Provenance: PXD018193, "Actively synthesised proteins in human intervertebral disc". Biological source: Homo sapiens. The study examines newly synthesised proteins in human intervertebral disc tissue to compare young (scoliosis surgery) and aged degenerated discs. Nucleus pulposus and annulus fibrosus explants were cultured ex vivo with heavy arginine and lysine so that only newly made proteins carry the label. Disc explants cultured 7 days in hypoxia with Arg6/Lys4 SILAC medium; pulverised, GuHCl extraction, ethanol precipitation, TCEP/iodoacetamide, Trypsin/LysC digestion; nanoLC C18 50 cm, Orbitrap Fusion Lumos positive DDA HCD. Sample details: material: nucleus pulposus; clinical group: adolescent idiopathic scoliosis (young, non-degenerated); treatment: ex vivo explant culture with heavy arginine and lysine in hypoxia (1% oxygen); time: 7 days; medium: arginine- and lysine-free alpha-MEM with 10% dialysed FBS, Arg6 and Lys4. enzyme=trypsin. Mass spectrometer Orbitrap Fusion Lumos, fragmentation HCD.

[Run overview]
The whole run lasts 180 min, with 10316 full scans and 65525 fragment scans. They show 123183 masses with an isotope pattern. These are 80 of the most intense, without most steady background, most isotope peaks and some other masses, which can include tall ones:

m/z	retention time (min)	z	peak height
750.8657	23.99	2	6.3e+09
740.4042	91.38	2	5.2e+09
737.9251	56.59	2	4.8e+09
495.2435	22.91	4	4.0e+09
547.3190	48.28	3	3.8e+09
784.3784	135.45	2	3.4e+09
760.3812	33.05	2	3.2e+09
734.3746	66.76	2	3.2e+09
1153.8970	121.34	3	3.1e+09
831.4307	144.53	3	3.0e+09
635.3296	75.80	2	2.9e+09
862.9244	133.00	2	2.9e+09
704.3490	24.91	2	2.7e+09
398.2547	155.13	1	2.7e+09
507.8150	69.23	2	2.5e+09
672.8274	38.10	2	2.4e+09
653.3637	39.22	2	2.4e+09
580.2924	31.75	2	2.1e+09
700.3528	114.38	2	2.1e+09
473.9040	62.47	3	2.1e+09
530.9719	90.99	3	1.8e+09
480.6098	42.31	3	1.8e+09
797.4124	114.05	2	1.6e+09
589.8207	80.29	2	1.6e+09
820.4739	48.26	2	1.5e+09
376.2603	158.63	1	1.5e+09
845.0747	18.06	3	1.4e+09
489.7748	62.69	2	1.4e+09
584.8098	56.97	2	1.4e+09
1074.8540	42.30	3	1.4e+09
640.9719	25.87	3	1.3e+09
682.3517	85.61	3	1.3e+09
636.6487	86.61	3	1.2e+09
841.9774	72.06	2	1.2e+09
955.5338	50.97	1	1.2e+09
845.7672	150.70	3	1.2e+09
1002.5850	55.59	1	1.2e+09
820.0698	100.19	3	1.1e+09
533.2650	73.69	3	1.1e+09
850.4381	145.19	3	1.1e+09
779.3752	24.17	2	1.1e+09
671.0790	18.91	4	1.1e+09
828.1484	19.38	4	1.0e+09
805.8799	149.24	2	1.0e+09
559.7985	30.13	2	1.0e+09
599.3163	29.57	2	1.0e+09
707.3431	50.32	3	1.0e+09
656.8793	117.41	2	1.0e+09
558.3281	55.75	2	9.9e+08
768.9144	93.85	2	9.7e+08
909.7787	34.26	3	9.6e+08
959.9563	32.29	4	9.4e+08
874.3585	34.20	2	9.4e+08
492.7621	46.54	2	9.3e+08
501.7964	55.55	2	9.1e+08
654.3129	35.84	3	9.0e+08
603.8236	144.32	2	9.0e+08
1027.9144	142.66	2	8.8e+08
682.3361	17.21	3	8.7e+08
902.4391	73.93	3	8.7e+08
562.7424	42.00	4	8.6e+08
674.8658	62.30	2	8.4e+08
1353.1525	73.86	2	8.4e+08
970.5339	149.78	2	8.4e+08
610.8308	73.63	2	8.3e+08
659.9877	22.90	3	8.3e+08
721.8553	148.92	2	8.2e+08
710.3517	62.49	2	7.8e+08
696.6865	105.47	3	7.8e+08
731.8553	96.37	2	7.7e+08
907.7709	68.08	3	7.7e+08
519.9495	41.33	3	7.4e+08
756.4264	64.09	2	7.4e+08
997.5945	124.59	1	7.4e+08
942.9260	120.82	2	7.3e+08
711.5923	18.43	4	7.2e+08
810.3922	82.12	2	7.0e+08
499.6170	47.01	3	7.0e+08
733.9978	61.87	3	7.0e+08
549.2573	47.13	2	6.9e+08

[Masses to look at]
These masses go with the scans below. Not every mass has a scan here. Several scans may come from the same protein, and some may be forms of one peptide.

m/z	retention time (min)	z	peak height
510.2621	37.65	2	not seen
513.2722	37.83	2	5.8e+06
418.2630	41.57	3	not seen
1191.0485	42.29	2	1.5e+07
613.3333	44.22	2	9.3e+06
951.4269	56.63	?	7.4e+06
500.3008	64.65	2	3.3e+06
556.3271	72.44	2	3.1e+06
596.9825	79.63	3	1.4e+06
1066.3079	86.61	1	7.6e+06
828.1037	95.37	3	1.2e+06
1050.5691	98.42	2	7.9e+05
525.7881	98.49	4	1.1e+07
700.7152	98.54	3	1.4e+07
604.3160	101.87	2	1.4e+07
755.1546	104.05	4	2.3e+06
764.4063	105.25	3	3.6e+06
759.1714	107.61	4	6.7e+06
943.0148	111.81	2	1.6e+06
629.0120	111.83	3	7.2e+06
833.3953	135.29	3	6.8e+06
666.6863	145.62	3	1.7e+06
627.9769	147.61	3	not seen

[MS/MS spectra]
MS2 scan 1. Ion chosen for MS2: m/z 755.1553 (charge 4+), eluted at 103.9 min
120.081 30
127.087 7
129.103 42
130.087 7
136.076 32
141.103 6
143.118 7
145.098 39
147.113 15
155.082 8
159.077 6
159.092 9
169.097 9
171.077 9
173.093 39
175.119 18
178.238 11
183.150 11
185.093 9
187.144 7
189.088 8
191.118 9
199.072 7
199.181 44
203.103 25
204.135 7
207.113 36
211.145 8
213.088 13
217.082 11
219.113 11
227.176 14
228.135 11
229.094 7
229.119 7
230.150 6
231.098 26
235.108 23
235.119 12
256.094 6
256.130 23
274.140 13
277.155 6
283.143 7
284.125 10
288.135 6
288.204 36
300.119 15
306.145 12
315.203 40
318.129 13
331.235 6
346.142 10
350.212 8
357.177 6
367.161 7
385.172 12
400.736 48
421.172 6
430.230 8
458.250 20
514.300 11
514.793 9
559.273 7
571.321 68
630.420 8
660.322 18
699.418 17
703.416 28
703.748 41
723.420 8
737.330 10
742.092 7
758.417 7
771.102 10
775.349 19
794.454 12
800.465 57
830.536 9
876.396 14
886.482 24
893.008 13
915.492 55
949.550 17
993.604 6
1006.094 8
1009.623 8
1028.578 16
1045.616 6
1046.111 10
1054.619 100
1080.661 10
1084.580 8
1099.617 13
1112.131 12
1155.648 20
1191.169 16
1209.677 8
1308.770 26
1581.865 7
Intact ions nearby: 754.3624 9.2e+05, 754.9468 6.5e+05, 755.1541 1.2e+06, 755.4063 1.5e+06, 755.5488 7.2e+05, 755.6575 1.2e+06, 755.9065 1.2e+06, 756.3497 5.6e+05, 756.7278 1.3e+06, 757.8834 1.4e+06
Putative peptide: TATESFASDPILYRPVAVALDTKGPEIR
How sure: high
Peak identities: 120.081 is imm(F), 136.076 is imm(Y), 145.098 is a2+, 155.082 is b2-H2O+, 159.077 is internal-AS, 173.093 is b2+, 175.119 is y1+, 183.150 is internal-PI-CO, 185.093 is internal-DP-CO, 189.088 is internal-ES-CO, 191.118 is internal-FA-CO, 199.072 is internal-ES-H2O, 199.181 is internal-IL-CO, 203.103 is internal-TE-CO, 207.113 is internal-SF-CO, 211.145 is internal-PI, 213.088 is internal-DP, 217.082 is internal-ES, 219.113 is internal-FA, 227.176 is internal-IL, 229.119 is internal-LD, 230.150 is internal-TK, 231.098 is internal-TE, 235.108 is internal-SF, 256.130 is b3-H2O+, 274.140 is b3+, 277.155 is internal-LY, 284.125 is internal-GPE, 288.135 is internal-SFA-H2O, 288.204 is y2+, 300.119 is internal-SDP, 306.145 is internal-SFA, 318.129 is internal-TES, 350.212 is y6++, 385.172 is b4-H2O+, 400.736 is y7++, 421.172 is internal-FASD, 458.250 is y8++, 514.300 is y4+, 514.793 is y9++, 571.321 is y5+, 699.418 is y6+, 703.416 is y19+++, 703.748 is y19+++ isotope, 794.454 is y22+++, 800.465 is y7+, 893.008 is y16++, 915.492 is y8+, 949.550 is y17++, 1006.094 is y18++, 1028.578 is y9+, 1045.616 is y19-H2O++, 1046.111 is y19-NH3++, 1054.619 is y19++, 1099.617 is y10+, 1112.131 is y20++, 1155.648 is y21++, 1191.169 is y22++

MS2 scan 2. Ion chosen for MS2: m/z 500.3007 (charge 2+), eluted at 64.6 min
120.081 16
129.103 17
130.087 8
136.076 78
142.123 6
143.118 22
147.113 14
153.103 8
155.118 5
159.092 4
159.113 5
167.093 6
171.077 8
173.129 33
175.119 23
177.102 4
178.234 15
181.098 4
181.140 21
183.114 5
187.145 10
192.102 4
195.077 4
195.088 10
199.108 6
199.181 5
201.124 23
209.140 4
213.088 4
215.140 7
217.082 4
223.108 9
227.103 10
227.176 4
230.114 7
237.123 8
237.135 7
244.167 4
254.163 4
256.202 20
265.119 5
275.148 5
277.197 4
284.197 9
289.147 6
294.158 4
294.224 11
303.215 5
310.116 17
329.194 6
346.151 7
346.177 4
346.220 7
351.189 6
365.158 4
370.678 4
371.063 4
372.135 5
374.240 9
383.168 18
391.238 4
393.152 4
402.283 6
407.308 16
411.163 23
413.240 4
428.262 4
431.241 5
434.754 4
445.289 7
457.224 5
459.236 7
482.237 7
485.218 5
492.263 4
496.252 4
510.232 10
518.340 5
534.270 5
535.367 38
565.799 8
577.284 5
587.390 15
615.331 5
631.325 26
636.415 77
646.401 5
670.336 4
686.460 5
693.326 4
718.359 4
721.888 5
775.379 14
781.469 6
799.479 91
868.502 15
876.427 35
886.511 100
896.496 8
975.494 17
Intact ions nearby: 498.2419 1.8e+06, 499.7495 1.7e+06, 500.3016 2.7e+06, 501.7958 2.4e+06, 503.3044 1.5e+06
Putative peptide: LSYTQLLR[Label:13C(6)]
How sure: high
Peak identities: 136.076 is imm(Y), 173.129 is a2+, 181.140 is y1+, 183.114 is b2-H2O+, 199.181 is internal-LL-CO, 201.124 is b2+, 227.176 is internal-LL, 230.114 is internal-TQ, 237.123 is internal-YT-CO, 265.119 is internal-YT, 277.197 is y2-NH3+, 294.224 is y2+, 346.177 is b3-H2O+, 391.238 is y6-H2O++, 407.308 is y3+, 434.754 is y7-H2O++, 518.340 is y4-NH3+, 535.367 is y4+, 636.415 is y5+, 781.469 is y6-H2O+, 799.479 is y6+, 868.502 is y7-H2O+, 886.511 is y7+

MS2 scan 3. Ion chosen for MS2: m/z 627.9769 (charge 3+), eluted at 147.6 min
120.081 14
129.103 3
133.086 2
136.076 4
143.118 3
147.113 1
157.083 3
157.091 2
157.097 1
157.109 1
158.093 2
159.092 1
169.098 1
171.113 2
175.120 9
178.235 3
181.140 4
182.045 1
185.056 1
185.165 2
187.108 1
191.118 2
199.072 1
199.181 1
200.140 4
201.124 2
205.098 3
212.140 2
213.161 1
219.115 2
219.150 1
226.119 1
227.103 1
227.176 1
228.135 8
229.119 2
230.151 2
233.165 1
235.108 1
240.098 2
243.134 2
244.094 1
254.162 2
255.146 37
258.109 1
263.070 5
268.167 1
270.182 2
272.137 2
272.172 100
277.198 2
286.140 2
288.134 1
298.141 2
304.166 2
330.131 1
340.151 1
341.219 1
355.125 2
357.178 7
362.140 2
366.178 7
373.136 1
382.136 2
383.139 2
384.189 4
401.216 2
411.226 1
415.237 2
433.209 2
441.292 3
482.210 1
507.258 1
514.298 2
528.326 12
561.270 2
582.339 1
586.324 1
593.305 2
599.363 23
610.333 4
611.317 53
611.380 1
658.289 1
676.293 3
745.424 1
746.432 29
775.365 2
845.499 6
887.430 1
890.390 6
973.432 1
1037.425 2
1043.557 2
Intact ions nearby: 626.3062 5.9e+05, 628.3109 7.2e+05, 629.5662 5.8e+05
Putative peptide: FGVEQDVDM[Oxidation]VFASFIR[Label:13C(6)]
How sure: high
Peak identities: 120.081 is imm(F), 181.140 is y1+, 205.098 is b2+, 277.198 is y2-NH3+, 286.140 is internal-GVE, 304.166 is b3+, 330.131 is internal-DVD, 355.125 is internal-EQD-H2O, 357.178 is internal-VEQ, 362.140 is internal-VDM[Oxidation], 373.136 is internal-EQD, 433.209 is b4+, 441.292 is y3+, 528.326 is y4+, 561.270 is b5+, 582.339 is y5-NH3+, 599.363 is y5+, 658.289 is b6-H2O+, 676.293 is b6+, 746.432 is y6+, 775.365 is b7+, 845.499 is y7+, 890.390 is b8+, 973.432 is b9-CH4SO+, 1037.425 is b9+

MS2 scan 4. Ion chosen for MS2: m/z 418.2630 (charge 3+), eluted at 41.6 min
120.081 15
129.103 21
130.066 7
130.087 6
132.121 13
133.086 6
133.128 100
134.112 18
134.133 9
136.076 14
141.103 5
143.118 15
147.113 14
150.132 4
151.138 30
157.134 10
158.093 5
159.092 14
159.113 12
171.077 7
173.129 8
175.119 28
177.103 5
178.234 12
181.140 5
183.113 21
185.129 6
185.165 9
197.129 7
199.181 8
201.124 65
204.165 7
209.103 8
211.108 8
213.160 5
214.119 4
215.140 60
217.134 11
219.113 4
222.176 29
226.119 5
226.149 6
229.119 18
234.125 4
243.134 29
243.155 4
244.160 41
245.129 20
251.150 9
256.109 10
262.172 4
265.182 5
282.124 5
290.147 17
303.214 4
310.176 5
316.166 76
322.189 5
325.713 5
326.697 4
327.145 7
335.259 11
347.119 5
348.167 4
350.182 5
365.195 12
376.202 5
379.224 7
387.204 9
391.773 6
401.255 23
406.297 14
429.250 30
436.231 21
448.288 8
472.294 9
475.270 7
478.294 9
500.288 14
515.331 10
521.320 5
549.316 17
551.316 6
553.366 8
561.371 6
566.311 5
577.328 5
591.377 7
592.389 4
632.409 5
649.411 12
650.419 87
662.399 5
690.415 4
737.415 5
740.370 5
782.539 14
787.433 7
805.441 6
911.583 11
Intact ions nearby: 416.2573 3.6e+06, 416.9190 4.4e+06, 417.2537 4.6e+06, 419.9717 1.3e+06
Putative peptide: IEVEK[Label:2H(4)]PFAIAK[Label:2H(4)]
How sure: high
Peak identities: 120.081 is imm(F), 133.128 is y1-H2O+, 134.112 is y1-NH3+, 151.138 is y1+, 204.165 is y2-H2O+, 215.140 is a2+, 222.176 is y2+, 243.134 is b2+, 316.166 is internal-PFA, 325.713 is y6++, 335.259 is y3+, 391.773 is y7++, 406.297 is y4+, 429.250 is internal-PFAI, 448.288 is internal-K[Label:2H(4)]PFA, 500.288 is internal-PFAIA, 553.366 is y5+, 650.419 is y6+, 782.539 is y7+, 911.583 is y8+

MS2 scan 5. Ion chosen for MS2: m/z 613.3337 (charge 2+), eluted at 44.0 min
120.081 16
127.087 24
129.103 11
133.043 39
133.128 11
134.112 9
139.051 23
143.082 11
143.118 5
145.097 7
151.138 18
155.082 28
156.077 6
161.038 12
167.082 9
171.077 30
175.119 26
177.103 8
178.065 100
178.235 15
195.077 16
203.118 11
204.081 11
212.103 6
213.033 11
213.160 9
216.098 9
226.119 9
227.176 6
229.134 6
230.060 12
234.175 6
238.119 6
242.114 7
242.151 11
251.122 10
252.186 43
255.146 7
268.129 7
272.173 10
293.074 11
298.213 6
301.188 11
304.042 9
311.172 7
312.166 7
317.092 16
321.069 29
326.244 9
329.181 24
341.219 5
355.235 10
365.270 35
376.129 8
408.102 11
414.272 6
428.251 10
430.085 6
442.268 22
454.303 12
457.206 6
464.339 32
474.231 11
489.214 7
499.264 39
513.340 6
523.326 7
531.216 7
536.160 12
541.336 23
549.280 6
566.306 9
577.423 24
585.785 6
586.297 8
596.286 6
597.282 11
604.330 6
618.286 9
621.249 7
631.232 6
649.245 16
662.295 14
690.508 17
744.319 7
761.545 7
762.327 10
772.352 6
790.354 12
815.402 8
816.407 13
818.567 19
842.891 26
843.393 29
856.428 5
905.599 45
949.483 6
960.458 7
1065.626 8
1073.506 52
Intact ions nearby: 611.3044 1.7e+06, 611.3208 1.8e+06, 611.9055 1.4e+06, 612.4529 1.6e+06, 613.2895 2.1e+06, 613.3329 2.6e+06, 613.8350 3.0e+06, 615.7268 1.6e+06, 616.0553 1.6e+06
Putative peptide: C[Carbamidomethyl]C[Carbamidomethyl]SGAIIVLTK[Label:2H(4)]
How sure: high
Peak identities: 133.043 is a1+, 133.128 is y1-H2O+, 134.112 is y1-NH3+, 151.138 is y1+, 216.098 is internal-SGA, 234.175 is y2-H2O+, 242.151 is internal-GAI, 252.186 is y2+, 293.074 is a2+, 298.213 is internal-AII, 321.069 is b2+, 326.244 is internal-IIV, 329.181 is internal-SGAI, 355.235 is internal-GAII, 365.270 is y3+, 376.129 is internal-C[Carbamidomethyl]SGA, 408.102 is b3+, 464.339 is y4+, 536.160 is b5+, 577.423 is y5+, 604.330 is prec-H2O++, 621.249 is a6+, 631.232 is b6-H2O+, 649.245 is b6+, 690.508 is y6+, 744.319 is b7-H2O+, 761.545 is y7+, 762.327 is b7+, 818.567 is y8+, 843.393 is b8-H2O+, 905.599 is y9+, 1065.626 is y10+

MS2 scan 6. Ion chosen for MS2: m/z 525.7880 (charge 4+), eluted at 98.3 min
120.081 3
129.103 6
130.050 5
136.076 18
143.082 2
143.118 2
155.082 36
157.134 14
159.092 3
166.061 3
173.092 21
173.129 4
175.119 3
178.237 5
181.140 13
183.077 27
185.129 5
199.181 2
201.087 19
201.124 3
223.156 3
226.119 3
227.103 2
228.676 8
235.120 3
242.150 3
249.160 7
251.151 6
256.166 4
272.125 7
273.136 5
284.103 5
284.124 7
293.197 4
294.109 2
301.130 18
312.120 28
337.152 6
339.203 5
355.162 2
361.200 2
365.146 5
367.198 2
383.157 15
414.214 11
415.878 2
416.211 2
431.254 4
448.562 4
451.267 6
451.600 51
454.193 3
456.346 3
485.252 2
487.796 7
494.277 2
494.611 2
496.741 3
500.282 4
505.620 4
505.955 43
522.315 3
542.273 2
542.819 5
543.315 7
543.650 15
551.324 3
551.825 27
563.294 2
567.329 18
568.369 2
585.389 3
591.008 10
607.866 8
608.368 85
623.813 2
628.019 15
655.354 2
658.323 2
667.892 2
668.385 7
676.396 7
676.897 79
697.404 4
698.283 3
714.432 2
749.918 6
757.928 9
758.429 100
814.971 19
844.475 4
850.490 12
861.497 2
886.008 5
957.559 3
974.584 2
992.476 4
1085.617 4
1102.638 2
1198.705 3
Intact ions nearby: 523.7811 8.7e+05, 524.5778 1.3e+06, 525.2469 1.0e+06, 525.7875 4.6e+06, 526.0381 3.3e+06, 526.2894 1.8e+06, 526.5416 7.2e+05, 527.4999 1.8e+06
Putative peptide: EAEAAIYHLQLFEELR[Label:13C(6)]R[Label:13C(6)]
How sure: high
Peak identities: 120.081 is imm(F), 136.076 is imm(Y), 143.082 is internal-AA, 157.134 is internal-AI-CO, 173.092 is a2+, 181.140 is y1+, 183.077 is b2-H2O+, 185.129 is internal-AI, 201.087 is b2+, 223.156 is internal-HL-CO, 228.676 is y3++, 242.150 is internal-LQ, 251.151 is internal-HL, 256.166 is internal-AAI, 272.125 is internal-AEA, 273.136 is internal-YH-CO, 293.197 is y4++, 301.130 is internal-YH, 312.120 is b3-H2O+, 383.157 is b4-H2O+, 414.214 is internal-IYH, 431.254 is y6++, 451.600 is y10+++, 454.193 is b5-H2O+, 456.346 is y3+, 485.252 is internal-AIYH, 487.796 is y7++, 505.955 is y11+++, 542.273 is internal-YHLQ, 542.819 is y8-H2O++, 543.315 is y8-NH3++, 543.650 is y12+++, 551.825 is y8++, 567.329 is y13+++, 585.389 is y4+, 591.008 is y14+++, 608.368 is y9++, 667.892 is y10-H2O++, 668.385 is y10-NH3++, 676.897 is y10++, 697.404 is y5-NH3+, 714.432 is y5+, 749.918 is y11-NH3++, 758.429 is y11++, 814.971 is y12++, 844.475 is y6-NH3+, 850.490 is y13++, 861.497 is y6+, 886.008 is y14++, 957.559 is y7-NH3+, 974.584 is y7+, 1085.617 is y8-NH3+, 1102.638 is y8+, 1198.705 is y9-NH3+

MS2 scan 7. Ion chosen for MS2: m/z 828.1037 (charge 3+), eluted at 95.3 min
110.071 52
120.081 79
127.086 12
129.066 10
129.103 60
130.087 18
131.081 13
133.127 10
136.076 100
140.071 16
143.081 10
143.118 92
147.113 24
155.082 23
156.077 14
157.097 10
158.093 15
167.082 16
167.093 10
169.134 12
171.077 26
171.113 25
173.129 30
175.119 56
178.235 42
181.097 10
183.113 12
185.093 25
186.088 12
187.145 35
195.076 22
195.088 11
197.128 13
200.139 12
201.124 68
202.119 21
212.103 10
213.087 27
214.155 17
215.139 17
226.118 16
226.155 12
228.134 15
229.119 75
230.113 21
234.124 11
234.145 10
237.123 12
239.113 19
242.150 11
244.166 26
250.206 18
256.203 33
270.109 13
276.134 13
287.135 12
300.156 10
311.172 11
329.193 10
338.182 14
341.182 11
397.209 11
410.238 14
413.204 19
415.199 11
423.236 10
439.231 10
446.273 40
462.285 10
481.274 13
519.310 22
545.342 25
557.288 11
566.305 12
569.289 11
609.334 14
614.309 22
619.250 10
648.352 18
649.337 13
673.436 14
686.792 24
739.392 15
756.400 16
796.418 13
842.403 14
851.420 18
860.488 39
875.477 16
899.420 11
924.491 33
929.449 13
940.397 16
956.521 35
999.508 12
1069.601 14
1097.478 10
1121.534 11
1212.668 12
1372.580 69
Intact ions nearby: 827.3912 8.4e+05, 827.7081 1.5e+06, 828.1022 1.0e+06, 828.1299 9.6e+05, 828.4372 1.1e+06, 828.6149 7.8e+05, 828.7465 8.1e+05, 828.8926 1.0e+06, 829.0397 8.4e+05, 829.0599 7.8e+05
Putative peptide: AVTGYK[Label:2H(4)]DPYTGQQISLFQAMQK[Label:2H(4)]
How sure: fairly high
Peak identities: 120.081 is imm(F), 133.127 is y1-H2O+, 136.076 is imm(Y), 143.118 is a2+, 171.113 is b2+, 244.166 is a3+, 287.135 is internal-TGQ, 311.172 is b4-H2O+, 410.238 is y3+, 481.274 is y4+, 609.334 is y5+, 739.392 is b7+, 756.400 is y6+, 956.521 is y8+, 999.508 is b9+, 1069.601 is y9+

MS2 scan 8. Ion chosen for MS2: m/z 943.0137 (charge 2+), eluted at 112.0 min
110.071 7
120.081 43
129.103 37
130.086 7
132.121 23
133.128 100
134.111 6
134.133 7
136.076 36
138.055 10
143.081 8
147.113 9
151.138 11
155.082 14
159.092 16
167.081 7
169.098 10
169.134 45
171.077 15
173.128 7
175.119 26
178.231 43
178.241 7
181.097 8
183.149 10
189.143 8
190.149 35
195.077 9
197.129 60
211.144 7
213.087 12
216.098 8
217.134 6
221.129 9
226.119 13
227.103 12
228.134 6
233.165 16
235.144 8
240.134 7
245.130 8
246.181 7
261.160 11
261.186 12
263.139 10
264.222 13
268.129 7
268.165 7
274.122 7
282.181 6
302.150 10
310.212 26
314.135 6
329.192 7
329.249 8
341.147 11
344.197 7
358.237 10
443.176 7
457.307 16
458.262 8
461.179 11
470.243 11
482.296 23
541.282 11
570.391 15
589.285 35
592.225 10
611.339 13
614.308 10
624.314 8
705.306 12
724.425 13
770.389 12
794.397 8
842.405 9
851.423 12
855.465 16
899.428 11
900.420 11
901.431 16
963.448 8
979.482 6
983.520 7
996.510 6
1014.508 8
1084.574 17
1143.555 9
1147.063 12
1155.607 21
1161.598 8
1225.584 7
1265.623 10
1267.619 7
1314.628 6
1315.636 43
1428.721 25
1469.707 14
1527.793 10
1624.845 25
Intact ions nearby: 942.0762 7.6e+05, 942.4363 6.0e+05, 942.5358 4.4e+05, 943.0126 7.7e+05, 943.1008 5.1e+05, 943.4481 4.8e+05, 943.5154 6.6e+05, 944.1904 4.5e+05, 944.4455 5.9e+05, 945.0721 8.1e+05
Putative peptide: AGK[Label:2H(4)]PVIC[Carbamidomethyl]ATQMLESMIK[Label:2H(4)]
How sure: high
Peak identities: 133.128 is y1-H2O+, 134.111 is y1-NH3+, 151.138 is y1+, 261.186 is b3+, 264.222 is y2+, 310.212 is internal-PVI, 329.249 is internal-K[Label:2H(4)]PV, 358.237 is b4+, 457.307 is b5+, 461.179 is internal-C[Carbamidomethyl]ATQ, 470.243 is internal-PVIC[Carbamidomethyl], 482.296 is y4+, 541.282 is internal-PVIC[Carbamidomethyl]A, 570.391 is b6+, 611.339 is y5+, 724.425 is y6+, 855.465 is y7+, 983.520 is y8+, 1084.574 is y9+, 1155.607 is y10+, 1161.598 is b11+, 1315.636 is y11+, 1428.721 is y12+, 1527.793 is y13+, 1624.845 is y14+

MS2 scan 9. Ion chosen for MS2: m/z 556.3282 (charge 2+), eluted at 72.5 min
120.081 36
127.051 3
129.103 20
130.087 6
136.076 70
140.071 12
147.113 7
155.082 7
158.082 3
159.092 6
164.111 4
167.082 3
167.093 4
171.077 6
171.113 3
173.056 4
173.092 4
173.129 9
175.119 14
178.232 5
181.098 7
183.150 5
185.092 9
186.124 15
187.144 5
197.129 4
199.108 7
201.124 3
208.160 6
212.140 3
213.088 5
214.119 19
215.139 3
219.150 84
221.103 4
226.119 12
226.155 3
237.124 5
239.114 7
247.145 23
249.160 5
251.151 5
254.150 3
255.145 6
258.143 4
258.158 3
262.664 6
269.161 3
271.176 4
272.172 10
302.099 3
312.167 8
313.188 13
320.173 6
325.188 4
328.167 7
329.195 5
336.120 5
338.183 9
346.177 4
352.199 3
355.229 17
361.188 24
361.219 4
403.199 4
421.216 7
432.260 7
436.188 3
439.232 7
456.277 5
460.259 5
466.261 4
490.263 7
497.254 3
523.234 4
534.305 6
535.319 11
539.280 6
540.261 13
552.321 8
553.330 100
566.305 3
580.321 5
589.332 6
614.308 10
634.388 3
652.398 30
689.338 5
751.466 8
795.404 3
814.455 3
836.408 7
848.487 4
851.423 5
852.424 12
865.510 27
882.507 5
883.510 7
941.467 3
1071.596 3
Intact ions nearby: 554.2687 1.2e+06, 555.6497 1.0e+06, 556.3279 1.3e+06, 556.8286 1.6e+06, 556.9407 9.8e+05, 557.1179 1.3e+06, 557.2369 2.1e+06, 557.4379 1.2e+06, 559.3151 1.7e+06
Putative peptide: FVNVVPTFGK[Label:2H(4)]
How sure: high
Peak identities: 120.081 is imm(F), 208.160 is y2+, 219.150 is a2+, 247.145 is b2+, 313.188 is internal-VNV, 328.167 is internal-PTF-H2O, 346.177 is internal-PTF, 355.229 is y3+, 361.188 is b3+, 403.199 is internal-PTFG, 432.260 is a4+, 456.277 is y4+, 460.259 is b4+, 535.319 is y5-H2O+, 553.330 is y5+, 634.388 is y6-H2O+, 652.398 is y6+, 751.466 is y7+, 848.487 is y8-NH3+, 865.510 is y8+

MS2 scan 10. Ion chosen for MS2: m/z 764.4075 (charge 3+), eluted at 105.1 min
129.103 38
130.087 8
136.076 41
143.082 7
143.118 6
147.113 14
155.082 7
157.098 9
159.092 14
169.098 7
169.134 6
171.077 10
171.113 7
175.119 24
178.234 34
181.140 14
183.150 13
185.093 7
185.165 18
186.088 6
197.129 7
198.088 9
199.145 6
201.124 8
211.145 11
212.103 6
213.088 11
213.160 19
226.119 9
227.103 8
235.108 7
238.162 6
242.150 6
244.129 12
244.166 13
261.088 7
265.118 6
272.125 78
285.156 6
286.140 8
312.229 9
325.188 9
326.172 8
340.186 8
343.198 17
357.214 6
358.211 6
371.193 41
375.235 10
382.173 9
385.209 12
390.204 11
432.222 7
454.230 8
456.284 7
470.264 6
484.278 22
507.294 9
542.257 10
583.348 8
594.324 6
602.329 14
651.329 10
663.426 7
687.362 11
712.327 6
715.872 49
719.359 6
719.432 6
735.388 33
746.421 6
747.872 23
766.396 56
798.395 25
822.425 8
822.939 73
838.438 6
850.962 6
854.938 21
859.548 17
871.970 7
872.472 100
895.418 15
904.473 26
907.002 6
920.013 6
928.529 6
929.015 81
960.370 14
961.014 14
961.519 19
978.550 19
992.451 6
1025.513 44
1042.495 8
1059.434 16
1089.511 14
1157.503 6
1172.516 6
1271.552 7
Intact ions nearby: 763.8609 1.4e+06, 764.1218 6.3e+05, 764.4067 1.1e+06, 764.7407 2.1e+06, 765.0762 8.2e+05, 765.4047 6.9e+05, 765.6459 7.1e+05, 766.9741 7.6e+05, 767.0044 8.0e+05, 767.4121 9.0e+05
Putative peptide: GDVVIVLTGWR[Label:13C(6)]P[Oxidation]GSGFTNTMR[Label:13C(6)]
How sure: low
Could also be: GDVVIVLTGWR[Label:13C(6)]PGSGFTNTM[Oxidation]R[Label:13C(6)], very low
Peak identities, assuming the first: 159.092 is imm(W), 181.140 is y1+, 244.129 is a3+, 272.125 is b3+, 312.229 is internal-VVI, 343.198 is a4+, 371.193 is b4+, 456.284 is a5+, 484.278 is b5+, 583.348 is b6+, 719.359 is y12++, 747.872 is y13++, 798.395 is y14++, 854.938 is y15++, 904.473 is y16++, 961.014 is y17++, 961.519 is y17++ isotope, 1089.511 is y10+

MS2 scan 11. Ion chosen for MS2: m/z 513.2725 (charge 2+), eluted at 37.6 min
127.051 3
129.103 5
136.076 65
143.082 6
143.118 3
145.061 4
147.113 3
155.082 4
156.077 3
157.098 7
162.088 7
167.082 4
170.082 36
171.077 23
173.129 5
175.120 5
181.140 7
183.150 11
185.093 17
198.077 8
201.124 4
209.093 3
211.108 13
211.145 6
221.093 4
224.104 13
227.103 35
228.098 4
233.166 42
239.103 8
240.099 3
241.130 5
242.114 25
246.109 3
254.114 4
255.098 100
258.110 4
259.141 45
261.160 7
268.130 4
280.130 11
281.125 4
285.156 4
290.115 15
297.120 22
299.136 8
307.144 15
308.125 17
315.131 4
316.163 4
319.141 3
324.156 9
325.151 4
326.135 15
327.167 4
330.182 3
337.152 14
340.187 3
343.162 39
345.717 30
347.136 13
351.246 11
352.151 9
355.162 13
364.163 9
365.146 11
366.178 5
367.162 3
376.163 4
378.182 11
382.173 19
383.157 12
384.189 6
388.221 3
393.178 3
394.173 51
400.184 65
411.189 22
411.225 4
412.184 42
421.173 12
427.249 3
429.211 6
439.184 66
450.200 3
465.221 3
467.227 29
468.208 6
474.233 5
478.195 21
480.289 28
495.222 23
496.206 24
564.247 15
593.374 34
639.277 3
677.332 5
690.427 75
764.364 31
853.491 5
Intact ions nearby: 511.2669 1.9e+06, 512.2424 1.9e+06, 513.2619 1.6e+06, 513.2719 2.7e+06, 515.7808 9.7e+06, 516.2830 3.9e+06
Putative peptide: GDYPLEAVR[Label:13C(6)]
How sure: high
Peak identities: 136.076 is imm(Y), 145.061 is a2+, 181.140 is y1+, 308.125 is a3+, 345.717 is y6++, 351.246 is y3+, 427.249 is y7++, 480.289 is y4+, 593.374 is y5+, 690.427 is y6+, 853.491 is y7+

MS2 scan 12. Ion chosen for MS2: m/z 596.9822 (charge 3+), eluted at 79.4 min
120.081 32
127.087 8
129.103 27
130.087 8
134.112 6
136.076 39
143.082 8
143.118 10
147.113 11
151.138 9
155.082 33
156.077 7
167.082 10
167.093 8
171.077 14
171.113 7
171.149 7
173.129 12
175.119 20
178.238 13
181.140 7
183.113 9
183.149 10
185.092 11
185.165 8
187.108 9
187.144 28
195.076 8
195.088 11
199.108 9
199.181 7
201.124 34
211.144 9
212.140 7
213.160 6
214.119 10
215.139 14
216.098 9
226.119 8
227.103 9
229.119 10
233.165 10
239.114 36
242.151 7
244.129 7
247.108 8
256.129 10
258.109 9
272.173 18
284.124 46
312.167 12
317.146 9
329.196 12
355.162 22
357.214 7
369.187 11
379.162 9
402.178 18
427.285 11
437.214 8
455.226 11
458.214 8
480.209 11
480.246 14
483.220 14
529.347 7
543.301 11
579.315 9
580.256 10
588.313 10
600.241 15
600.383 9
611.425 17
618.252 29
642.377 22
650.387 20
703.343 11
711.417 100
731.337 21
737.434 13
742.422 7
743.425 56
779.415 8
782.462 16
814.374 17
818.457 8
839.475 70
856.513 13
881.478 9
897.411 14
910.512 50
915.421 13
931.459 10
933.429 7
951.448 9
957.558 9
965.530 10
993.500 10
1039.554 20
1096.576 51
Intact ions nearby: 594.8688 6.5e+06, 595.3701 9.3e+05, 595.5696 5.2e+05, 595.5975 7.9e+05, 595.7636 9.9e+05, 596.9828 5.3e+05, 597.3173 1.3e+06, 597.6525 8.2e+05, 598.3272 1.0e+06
Putative peptide: THYSELTTLTSQYIK[Label:2H(4)]
How sure: high
Peak identities: 134.112 is y1-NH3+, 136.076 is imm(Y), 151.138 is y1+, 239.114 is b2+, 317.146 is internal-TSQ, 379.162 is internal-SQY, 402.178 is b3+, 427.285 is y3+, 458.214 is b8-H2O++, 480.209 is internal-TSQY, 600.241 is b5-H2O+, 618.252 is b5+, 642.377 is y5+, 703.343 is a6+, 731.337 is b6+, 743.425 is y6+, 814.374 is b7-H2O+, 839.475 is y7-NH3+, 856.513 is y7+, 915.421 is b8-H2O+, 933.429 is b8+, 957.558 is y8+

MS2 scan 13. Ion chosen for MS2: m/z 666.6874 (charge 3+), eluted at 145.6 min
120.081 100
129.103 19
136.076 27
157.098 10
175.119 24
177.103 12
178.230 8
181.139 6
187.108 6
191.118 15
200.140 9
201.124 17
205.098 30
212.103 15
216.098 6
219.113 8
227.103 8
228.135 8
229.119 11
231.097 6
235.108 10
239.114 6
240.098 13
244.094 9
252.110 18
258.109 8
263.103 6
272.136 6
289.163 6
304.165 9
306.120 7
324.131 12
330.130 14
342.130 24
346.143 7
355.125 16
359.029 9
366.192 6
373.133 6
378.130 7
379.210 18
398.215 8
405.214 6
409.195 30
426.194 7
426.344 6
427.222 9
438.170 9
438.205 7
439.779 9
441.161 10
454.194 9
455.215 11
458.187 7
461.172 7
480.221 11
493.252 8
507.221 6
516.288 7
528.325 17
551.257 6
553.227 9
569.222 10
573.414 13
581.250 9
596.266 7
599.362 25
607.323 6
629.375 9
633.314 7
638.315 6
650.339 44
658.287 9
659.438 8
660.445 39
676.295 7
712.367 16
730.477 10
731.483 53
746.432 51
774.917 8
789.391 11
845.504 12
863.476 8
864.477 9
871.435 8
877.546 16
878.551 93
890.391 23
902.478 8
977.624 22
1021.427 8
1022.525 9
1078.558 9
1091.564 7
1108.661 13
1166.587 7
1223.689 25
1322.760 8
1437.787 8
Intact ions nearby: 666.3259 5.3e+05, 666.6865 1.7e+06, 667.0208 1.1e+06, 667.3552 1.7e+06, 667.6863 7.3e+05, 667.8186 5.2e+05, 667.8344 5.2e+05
Compared with scan 3, the neutral mass is about 116.13 Da heavier. Recurring here: that scan's b2+, b3+, b6+ and b8+.
Putative peptide: FGVEQDVDMVFASFIR[Label:13C(6)]K[Label:2H(4)]
How sure: high
Peak identities: 120.081 is imm(F), 177.103 is a2+, 205.098 is b2+, 304.165 is b3+, 330.130 is internal-DVD, 346.143 is internal-VDM, 405.214 is internal-VFAS, 426.344 is y3+, 439.779 is y7++, 458.187 is internal-QDVD, 461.172 is internal-DVDM, 573.414 is y4+, 658.287 is b6-H2O+, 660.445 is y5+, 676.295 is b6+, 731.483 is y6+, 774.917 is y13-NH3++, 878.551 is y7+, 890.391 is b8+, 977.624 is y8+, 1021.427 is b9+, 1108.661 is y9+, 1223.689 is y10+, 1322.760 is y11+, 1437.787 is y12+

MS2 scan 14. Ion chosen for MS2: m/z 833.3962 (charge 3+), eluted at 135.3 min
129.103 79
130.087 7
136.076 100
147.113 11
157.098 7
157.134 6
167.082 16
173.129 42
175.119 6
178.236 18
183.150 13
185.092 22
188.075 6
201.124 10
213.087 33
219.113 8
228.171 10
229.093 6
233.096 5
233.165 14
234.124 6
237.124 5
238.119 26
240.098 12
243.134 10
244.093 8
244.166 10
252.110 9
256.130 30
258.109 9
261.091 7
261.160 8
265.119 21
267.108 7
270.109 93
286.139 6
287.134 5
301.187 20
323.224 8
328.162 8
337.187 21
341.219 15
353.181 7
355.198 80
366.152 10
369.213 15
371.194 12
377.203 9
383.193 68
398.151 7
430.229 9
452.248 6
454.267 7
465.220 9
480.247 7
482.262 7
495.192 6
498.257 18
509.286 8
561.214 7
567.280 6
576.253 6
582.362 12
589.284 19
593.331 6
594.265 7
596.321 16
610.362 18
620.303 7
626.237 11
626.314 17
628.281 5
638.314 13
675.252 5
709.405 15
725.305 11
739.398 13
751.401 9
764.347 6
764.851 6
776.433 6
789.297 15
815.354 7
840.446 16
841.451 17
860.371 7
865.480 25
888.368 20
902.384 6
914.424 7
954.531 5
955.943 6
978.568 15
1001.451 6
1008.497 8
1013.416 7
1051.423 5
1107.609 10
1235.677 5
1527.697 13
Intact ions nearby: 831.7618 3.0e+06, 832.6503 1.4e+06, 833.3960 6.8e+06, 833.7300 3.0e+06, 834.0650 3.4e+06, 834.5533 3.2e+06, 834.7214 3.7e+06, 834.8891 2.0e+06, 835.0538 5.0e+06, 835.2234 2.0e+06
Putative peptide: AEGSDVANAVLDGADC[Carbamidomethyl]IMLSGETAK[Label:2H(4)]
How sure: fairly high
Peak identities: 240.098 is b3-H2O+, 258.109 is b3+, 323.224 is y3+, 509.286 is y5+, 596.321 is y6+, 709.405 is y7+, 815.354 is b9+, 840.446 is y8+, 841.451 is y8+ isotope, 914.424 is b10+

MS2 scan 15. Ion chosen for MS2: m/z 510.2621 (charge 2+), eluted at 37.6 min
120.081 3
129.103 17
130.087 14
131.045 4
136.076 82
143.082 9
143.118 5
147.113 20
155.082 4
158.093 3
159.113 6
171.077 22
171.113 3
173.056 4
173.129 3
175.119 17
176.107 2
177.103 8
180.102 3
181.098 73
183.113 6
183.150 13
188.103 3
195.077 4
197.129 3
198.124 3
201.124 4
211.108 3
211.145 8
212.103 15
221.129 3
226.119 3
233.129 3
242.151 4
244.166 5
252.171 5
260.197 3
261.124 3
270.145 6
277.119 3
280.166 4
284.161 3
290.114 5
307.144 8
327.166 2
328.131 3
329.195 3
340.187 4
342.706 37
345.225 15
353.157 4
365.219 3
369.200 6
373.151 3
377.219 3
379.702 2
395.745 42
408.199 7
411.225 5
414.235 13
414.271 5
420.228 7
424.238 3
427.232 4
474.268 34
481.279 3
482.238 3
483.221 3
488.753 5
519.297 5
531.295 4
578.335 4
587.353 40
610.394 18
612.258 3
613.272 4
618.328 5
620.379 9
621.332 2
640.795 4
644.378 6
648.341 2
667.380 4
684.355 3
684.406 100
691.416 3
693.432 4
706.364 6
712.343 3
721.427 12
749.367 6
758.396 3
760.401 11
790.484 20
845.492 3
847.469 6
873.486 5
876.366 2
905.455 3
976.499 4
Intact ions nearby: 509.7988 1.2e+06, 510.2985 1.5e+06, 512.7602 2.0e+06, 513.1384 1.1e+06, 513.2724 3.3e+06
Relative to scan 11, the neutral mass is about 6.02 Da lighter. Moved by the same mass: scan 11's y1+ to 175.119, y3+ to 345.225, y4+ to 474.268, y5+ to 587.353, y6+ to 684.406.
Putative peptide: GDYPLEAVR
How sure: high
Peak identities: 136.076 is imm(Y), 158.093 is y1-NH3+, 173.056 is b2+, 175.119 is y1+, 340.187 is internal-PLE, 342.706 is y6++, 345.225 is y3+, 411.225 is internal-PLEA, 424.238 is y7++, 474.268 is y4+, 587.353 is y5+, 667.380 is y6-NH3+, 684.406 is y6+, 847.469 is y7+

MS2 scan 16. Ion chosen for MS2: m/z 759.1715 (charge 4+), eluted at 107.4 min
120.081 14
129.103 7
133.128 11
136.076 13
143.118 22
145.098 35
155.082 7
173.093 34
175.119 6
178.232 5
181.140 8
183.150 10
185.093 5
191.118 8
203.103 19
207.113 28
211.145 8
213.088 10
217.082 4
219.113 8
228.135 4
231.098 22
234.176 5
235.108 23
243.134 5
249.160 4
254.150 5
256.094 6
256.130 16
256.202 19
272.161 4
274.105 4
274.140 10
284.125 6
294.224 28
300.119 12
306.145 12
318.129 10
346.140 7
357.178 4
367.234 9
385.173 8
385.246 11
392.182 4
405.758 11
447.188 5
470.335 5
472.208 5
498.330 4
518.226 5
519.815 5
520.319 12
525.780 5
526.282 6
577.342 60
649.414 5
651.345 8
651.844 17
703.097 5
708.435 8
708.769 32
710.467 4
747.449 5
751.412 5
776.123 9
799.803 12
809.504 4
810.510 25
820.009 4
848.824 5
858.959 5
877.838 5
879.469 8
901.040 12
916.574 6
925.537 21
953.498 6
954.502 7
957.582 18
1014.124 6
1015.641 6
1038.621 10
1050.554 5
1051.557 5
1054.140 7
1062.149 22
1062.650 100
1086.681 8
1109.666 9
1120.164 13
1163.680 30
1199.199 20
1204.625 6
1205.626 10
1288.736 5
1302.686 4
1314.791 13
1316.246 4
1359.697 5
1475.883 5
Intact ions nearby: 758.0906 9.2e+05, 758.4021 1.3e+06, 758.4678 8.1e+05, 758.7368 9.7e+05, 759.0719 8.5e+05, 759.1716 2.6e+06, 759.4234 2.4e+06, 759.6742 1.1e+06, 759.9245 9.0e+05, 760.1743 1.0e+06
Relative to scan 1, this peptide measures about 16.06 Da heavier. Recurring here: scan 1's b2+ and b3+. Moved by the same mass, divided by the ion's charge: that scan's y16++ to 901.040, y17++ to 957.582, y18++ to 1014.124, y19++ to 1062.650, y19+++ to 708.769.
Putative peptide: TATESFASDPILYR[Label:13C(6)]PVAVALDTK[Label:2H(4)]GPEIR[Label:13C(6)]
How sure: high
Peak identities: 120.081 is imm(F), 136.076 is imm(Y), 145.098 is a2+, 155.082 is b2-H2O+, 173.093 is b2+, 181.140 is y1+, 183.150 is internal-PI-CO, 185.093 is internal-DP-CO, 191.118 is internal-FA-CO, 203.103 is internal-TE-CO, 207.113 is internal-SF-CO, 211.145 is internal-PI, 213.088 is internal-DP, 217.082 is internal-ES, 219.113 is internal-FA, 231.098 is internal-TE, 234.176 is internal-TK[Label:2H(4)], 235.108 is internal-SF, 243.134 is internal-EI, 256.094 is internal-ASD-H2O, 256.130 is b3-H2O+, 274.105 is internal-ASD, 274.140 is b3+, 284.125 is internal-GPE, 294.224 is y2+, 300.119 is internal-SDP, 306.145 is internal-SFA, 318.129 is internal-TES, 367.234 is internal-PVAV, 385.173 is b4-H2O+, 405.758 is y7++, 472.208 is b5-H2O+, 519.815 is y9++, 520.319 is y4+, 577.342 is y5+, 649.414 is internal-PILYR[Label:13C(6)], 708.769 is y19+++, 776.123 is y21+++, 799.803 is y22+++, 810.510 is y7+, 848.824 is y23+++, 877.838 is y24+++, 901.040 is y16++, 925.537 is y8+, 954.502 is b18-NH3++, 957.582 is y17++, 1014.124 is y18++, 1038.621 is y9+, 1054.140 is y19-NH3++, 1062.650 is y19++, 1109.666 is y10+, 1120.164 is y20++, 1163.680 is y21++, 1199.199 is y22++, 1316.246 is y24++, 1475.883 is y14+

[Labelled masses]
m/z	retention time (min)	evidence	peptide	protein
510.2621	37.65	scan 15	GDYPLEAVR	PKM
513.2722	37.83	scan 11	GDYPLEAVR[Label:13C(6)]	PKM
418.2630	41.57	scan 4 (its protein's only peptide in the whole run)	IEVEK[Label:2H(4)]PFAIAK[Label:2H(4)]	PPIB (rests on one peptide)
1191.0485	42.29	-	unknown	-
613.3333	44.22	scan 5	C[Carbamidomethyl]C[Carbamidomethyl]SGAIIVLTK[Label:2H(4)]	PKM
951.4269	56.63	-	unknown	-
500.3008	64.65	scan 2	LSYTQLLR[Label:13C(6)]	PLEC
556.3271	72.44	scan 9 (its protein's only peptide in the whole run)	FVNVVPTFGK[Label:2H(4)]	FAU (rests on one peptide)
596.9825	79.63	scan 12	THYSELTTLTSQYIK[Label:2H(4)]	PLEC
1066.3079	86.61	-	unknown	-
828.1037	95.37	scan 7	AVTGYK[Label:2H(4)]DPYTGQQISLFQAMQK[Label:2H(4)]	PLEC
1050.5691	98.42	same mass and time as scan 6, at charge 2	EAEAAIYHLQLFEELR[Label:13C(6)]R[Label:13C(6)]	PKM
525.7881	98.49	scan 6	EAEAAIYHLQLFEELR[Label:13C(6)]R[Label:13C(6)]	PKM
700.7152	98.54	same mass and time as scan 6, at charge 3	EAEAAIYHLQLFEELR[Label:13C(6)]R[Label:13C(6)]	PKM
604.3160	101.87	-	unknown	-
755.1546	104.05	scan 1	TATESFASDPILYRPVAVALDTKGPEIR	PKM
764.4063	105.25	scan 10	GDVVIVLTGWR[Label:13C(6)]P[Oxidation]GSGFTNTMR[Label:13C(6)] (site uncertain)	PKM
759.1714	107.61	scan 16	TATESFASDPILYR[Label:13C(6)]PVAVALDTK[Label:2H(4)]GPEIR[Label:13C(6)]	PKM
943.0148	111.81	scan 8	AGK[Label:2H(4)]PVIC[Carbamidomethyl]ATQMLESMIK[Label:2H(4)]	PKM
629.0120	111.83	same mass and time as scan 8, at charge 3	AGK[Label:2H(4)]PVIC[Carbamidomethyl]ATQMLESMIK[Label:2H(4)]	PKM
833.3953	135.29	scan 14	AEGSDVANAVLDGADC[Carbamidomethyl]IMLSGETAK[Label:2H(4)]	PKM
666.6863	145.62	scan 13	FGVEQDVDMVFASFIR[Label:13C(6)]K[Label:2H(4)]	PKM
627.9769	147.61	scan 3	FGVEQDVDM[Oxidation]VFASFIR[Label:13C(6)]	PKM

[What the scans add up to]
- Scans 1, 3, 5, 6, 8, 10, 11, 13, 14, 15 and 16: 9 peptides of Pyruvate kinase PKM (PKM, P14618). These scans cover residues 93-120, 231-247, 320-336, 343-376, 384-400, 423-433 and 506-526 of its 531 residues.
- Scans 2, 7 and 12: 3 peptides of Plectin (PLEC, Q15149). These scans cover residues 1458-1472, 2910-2931 and 3992-3999 of its 4684 residues.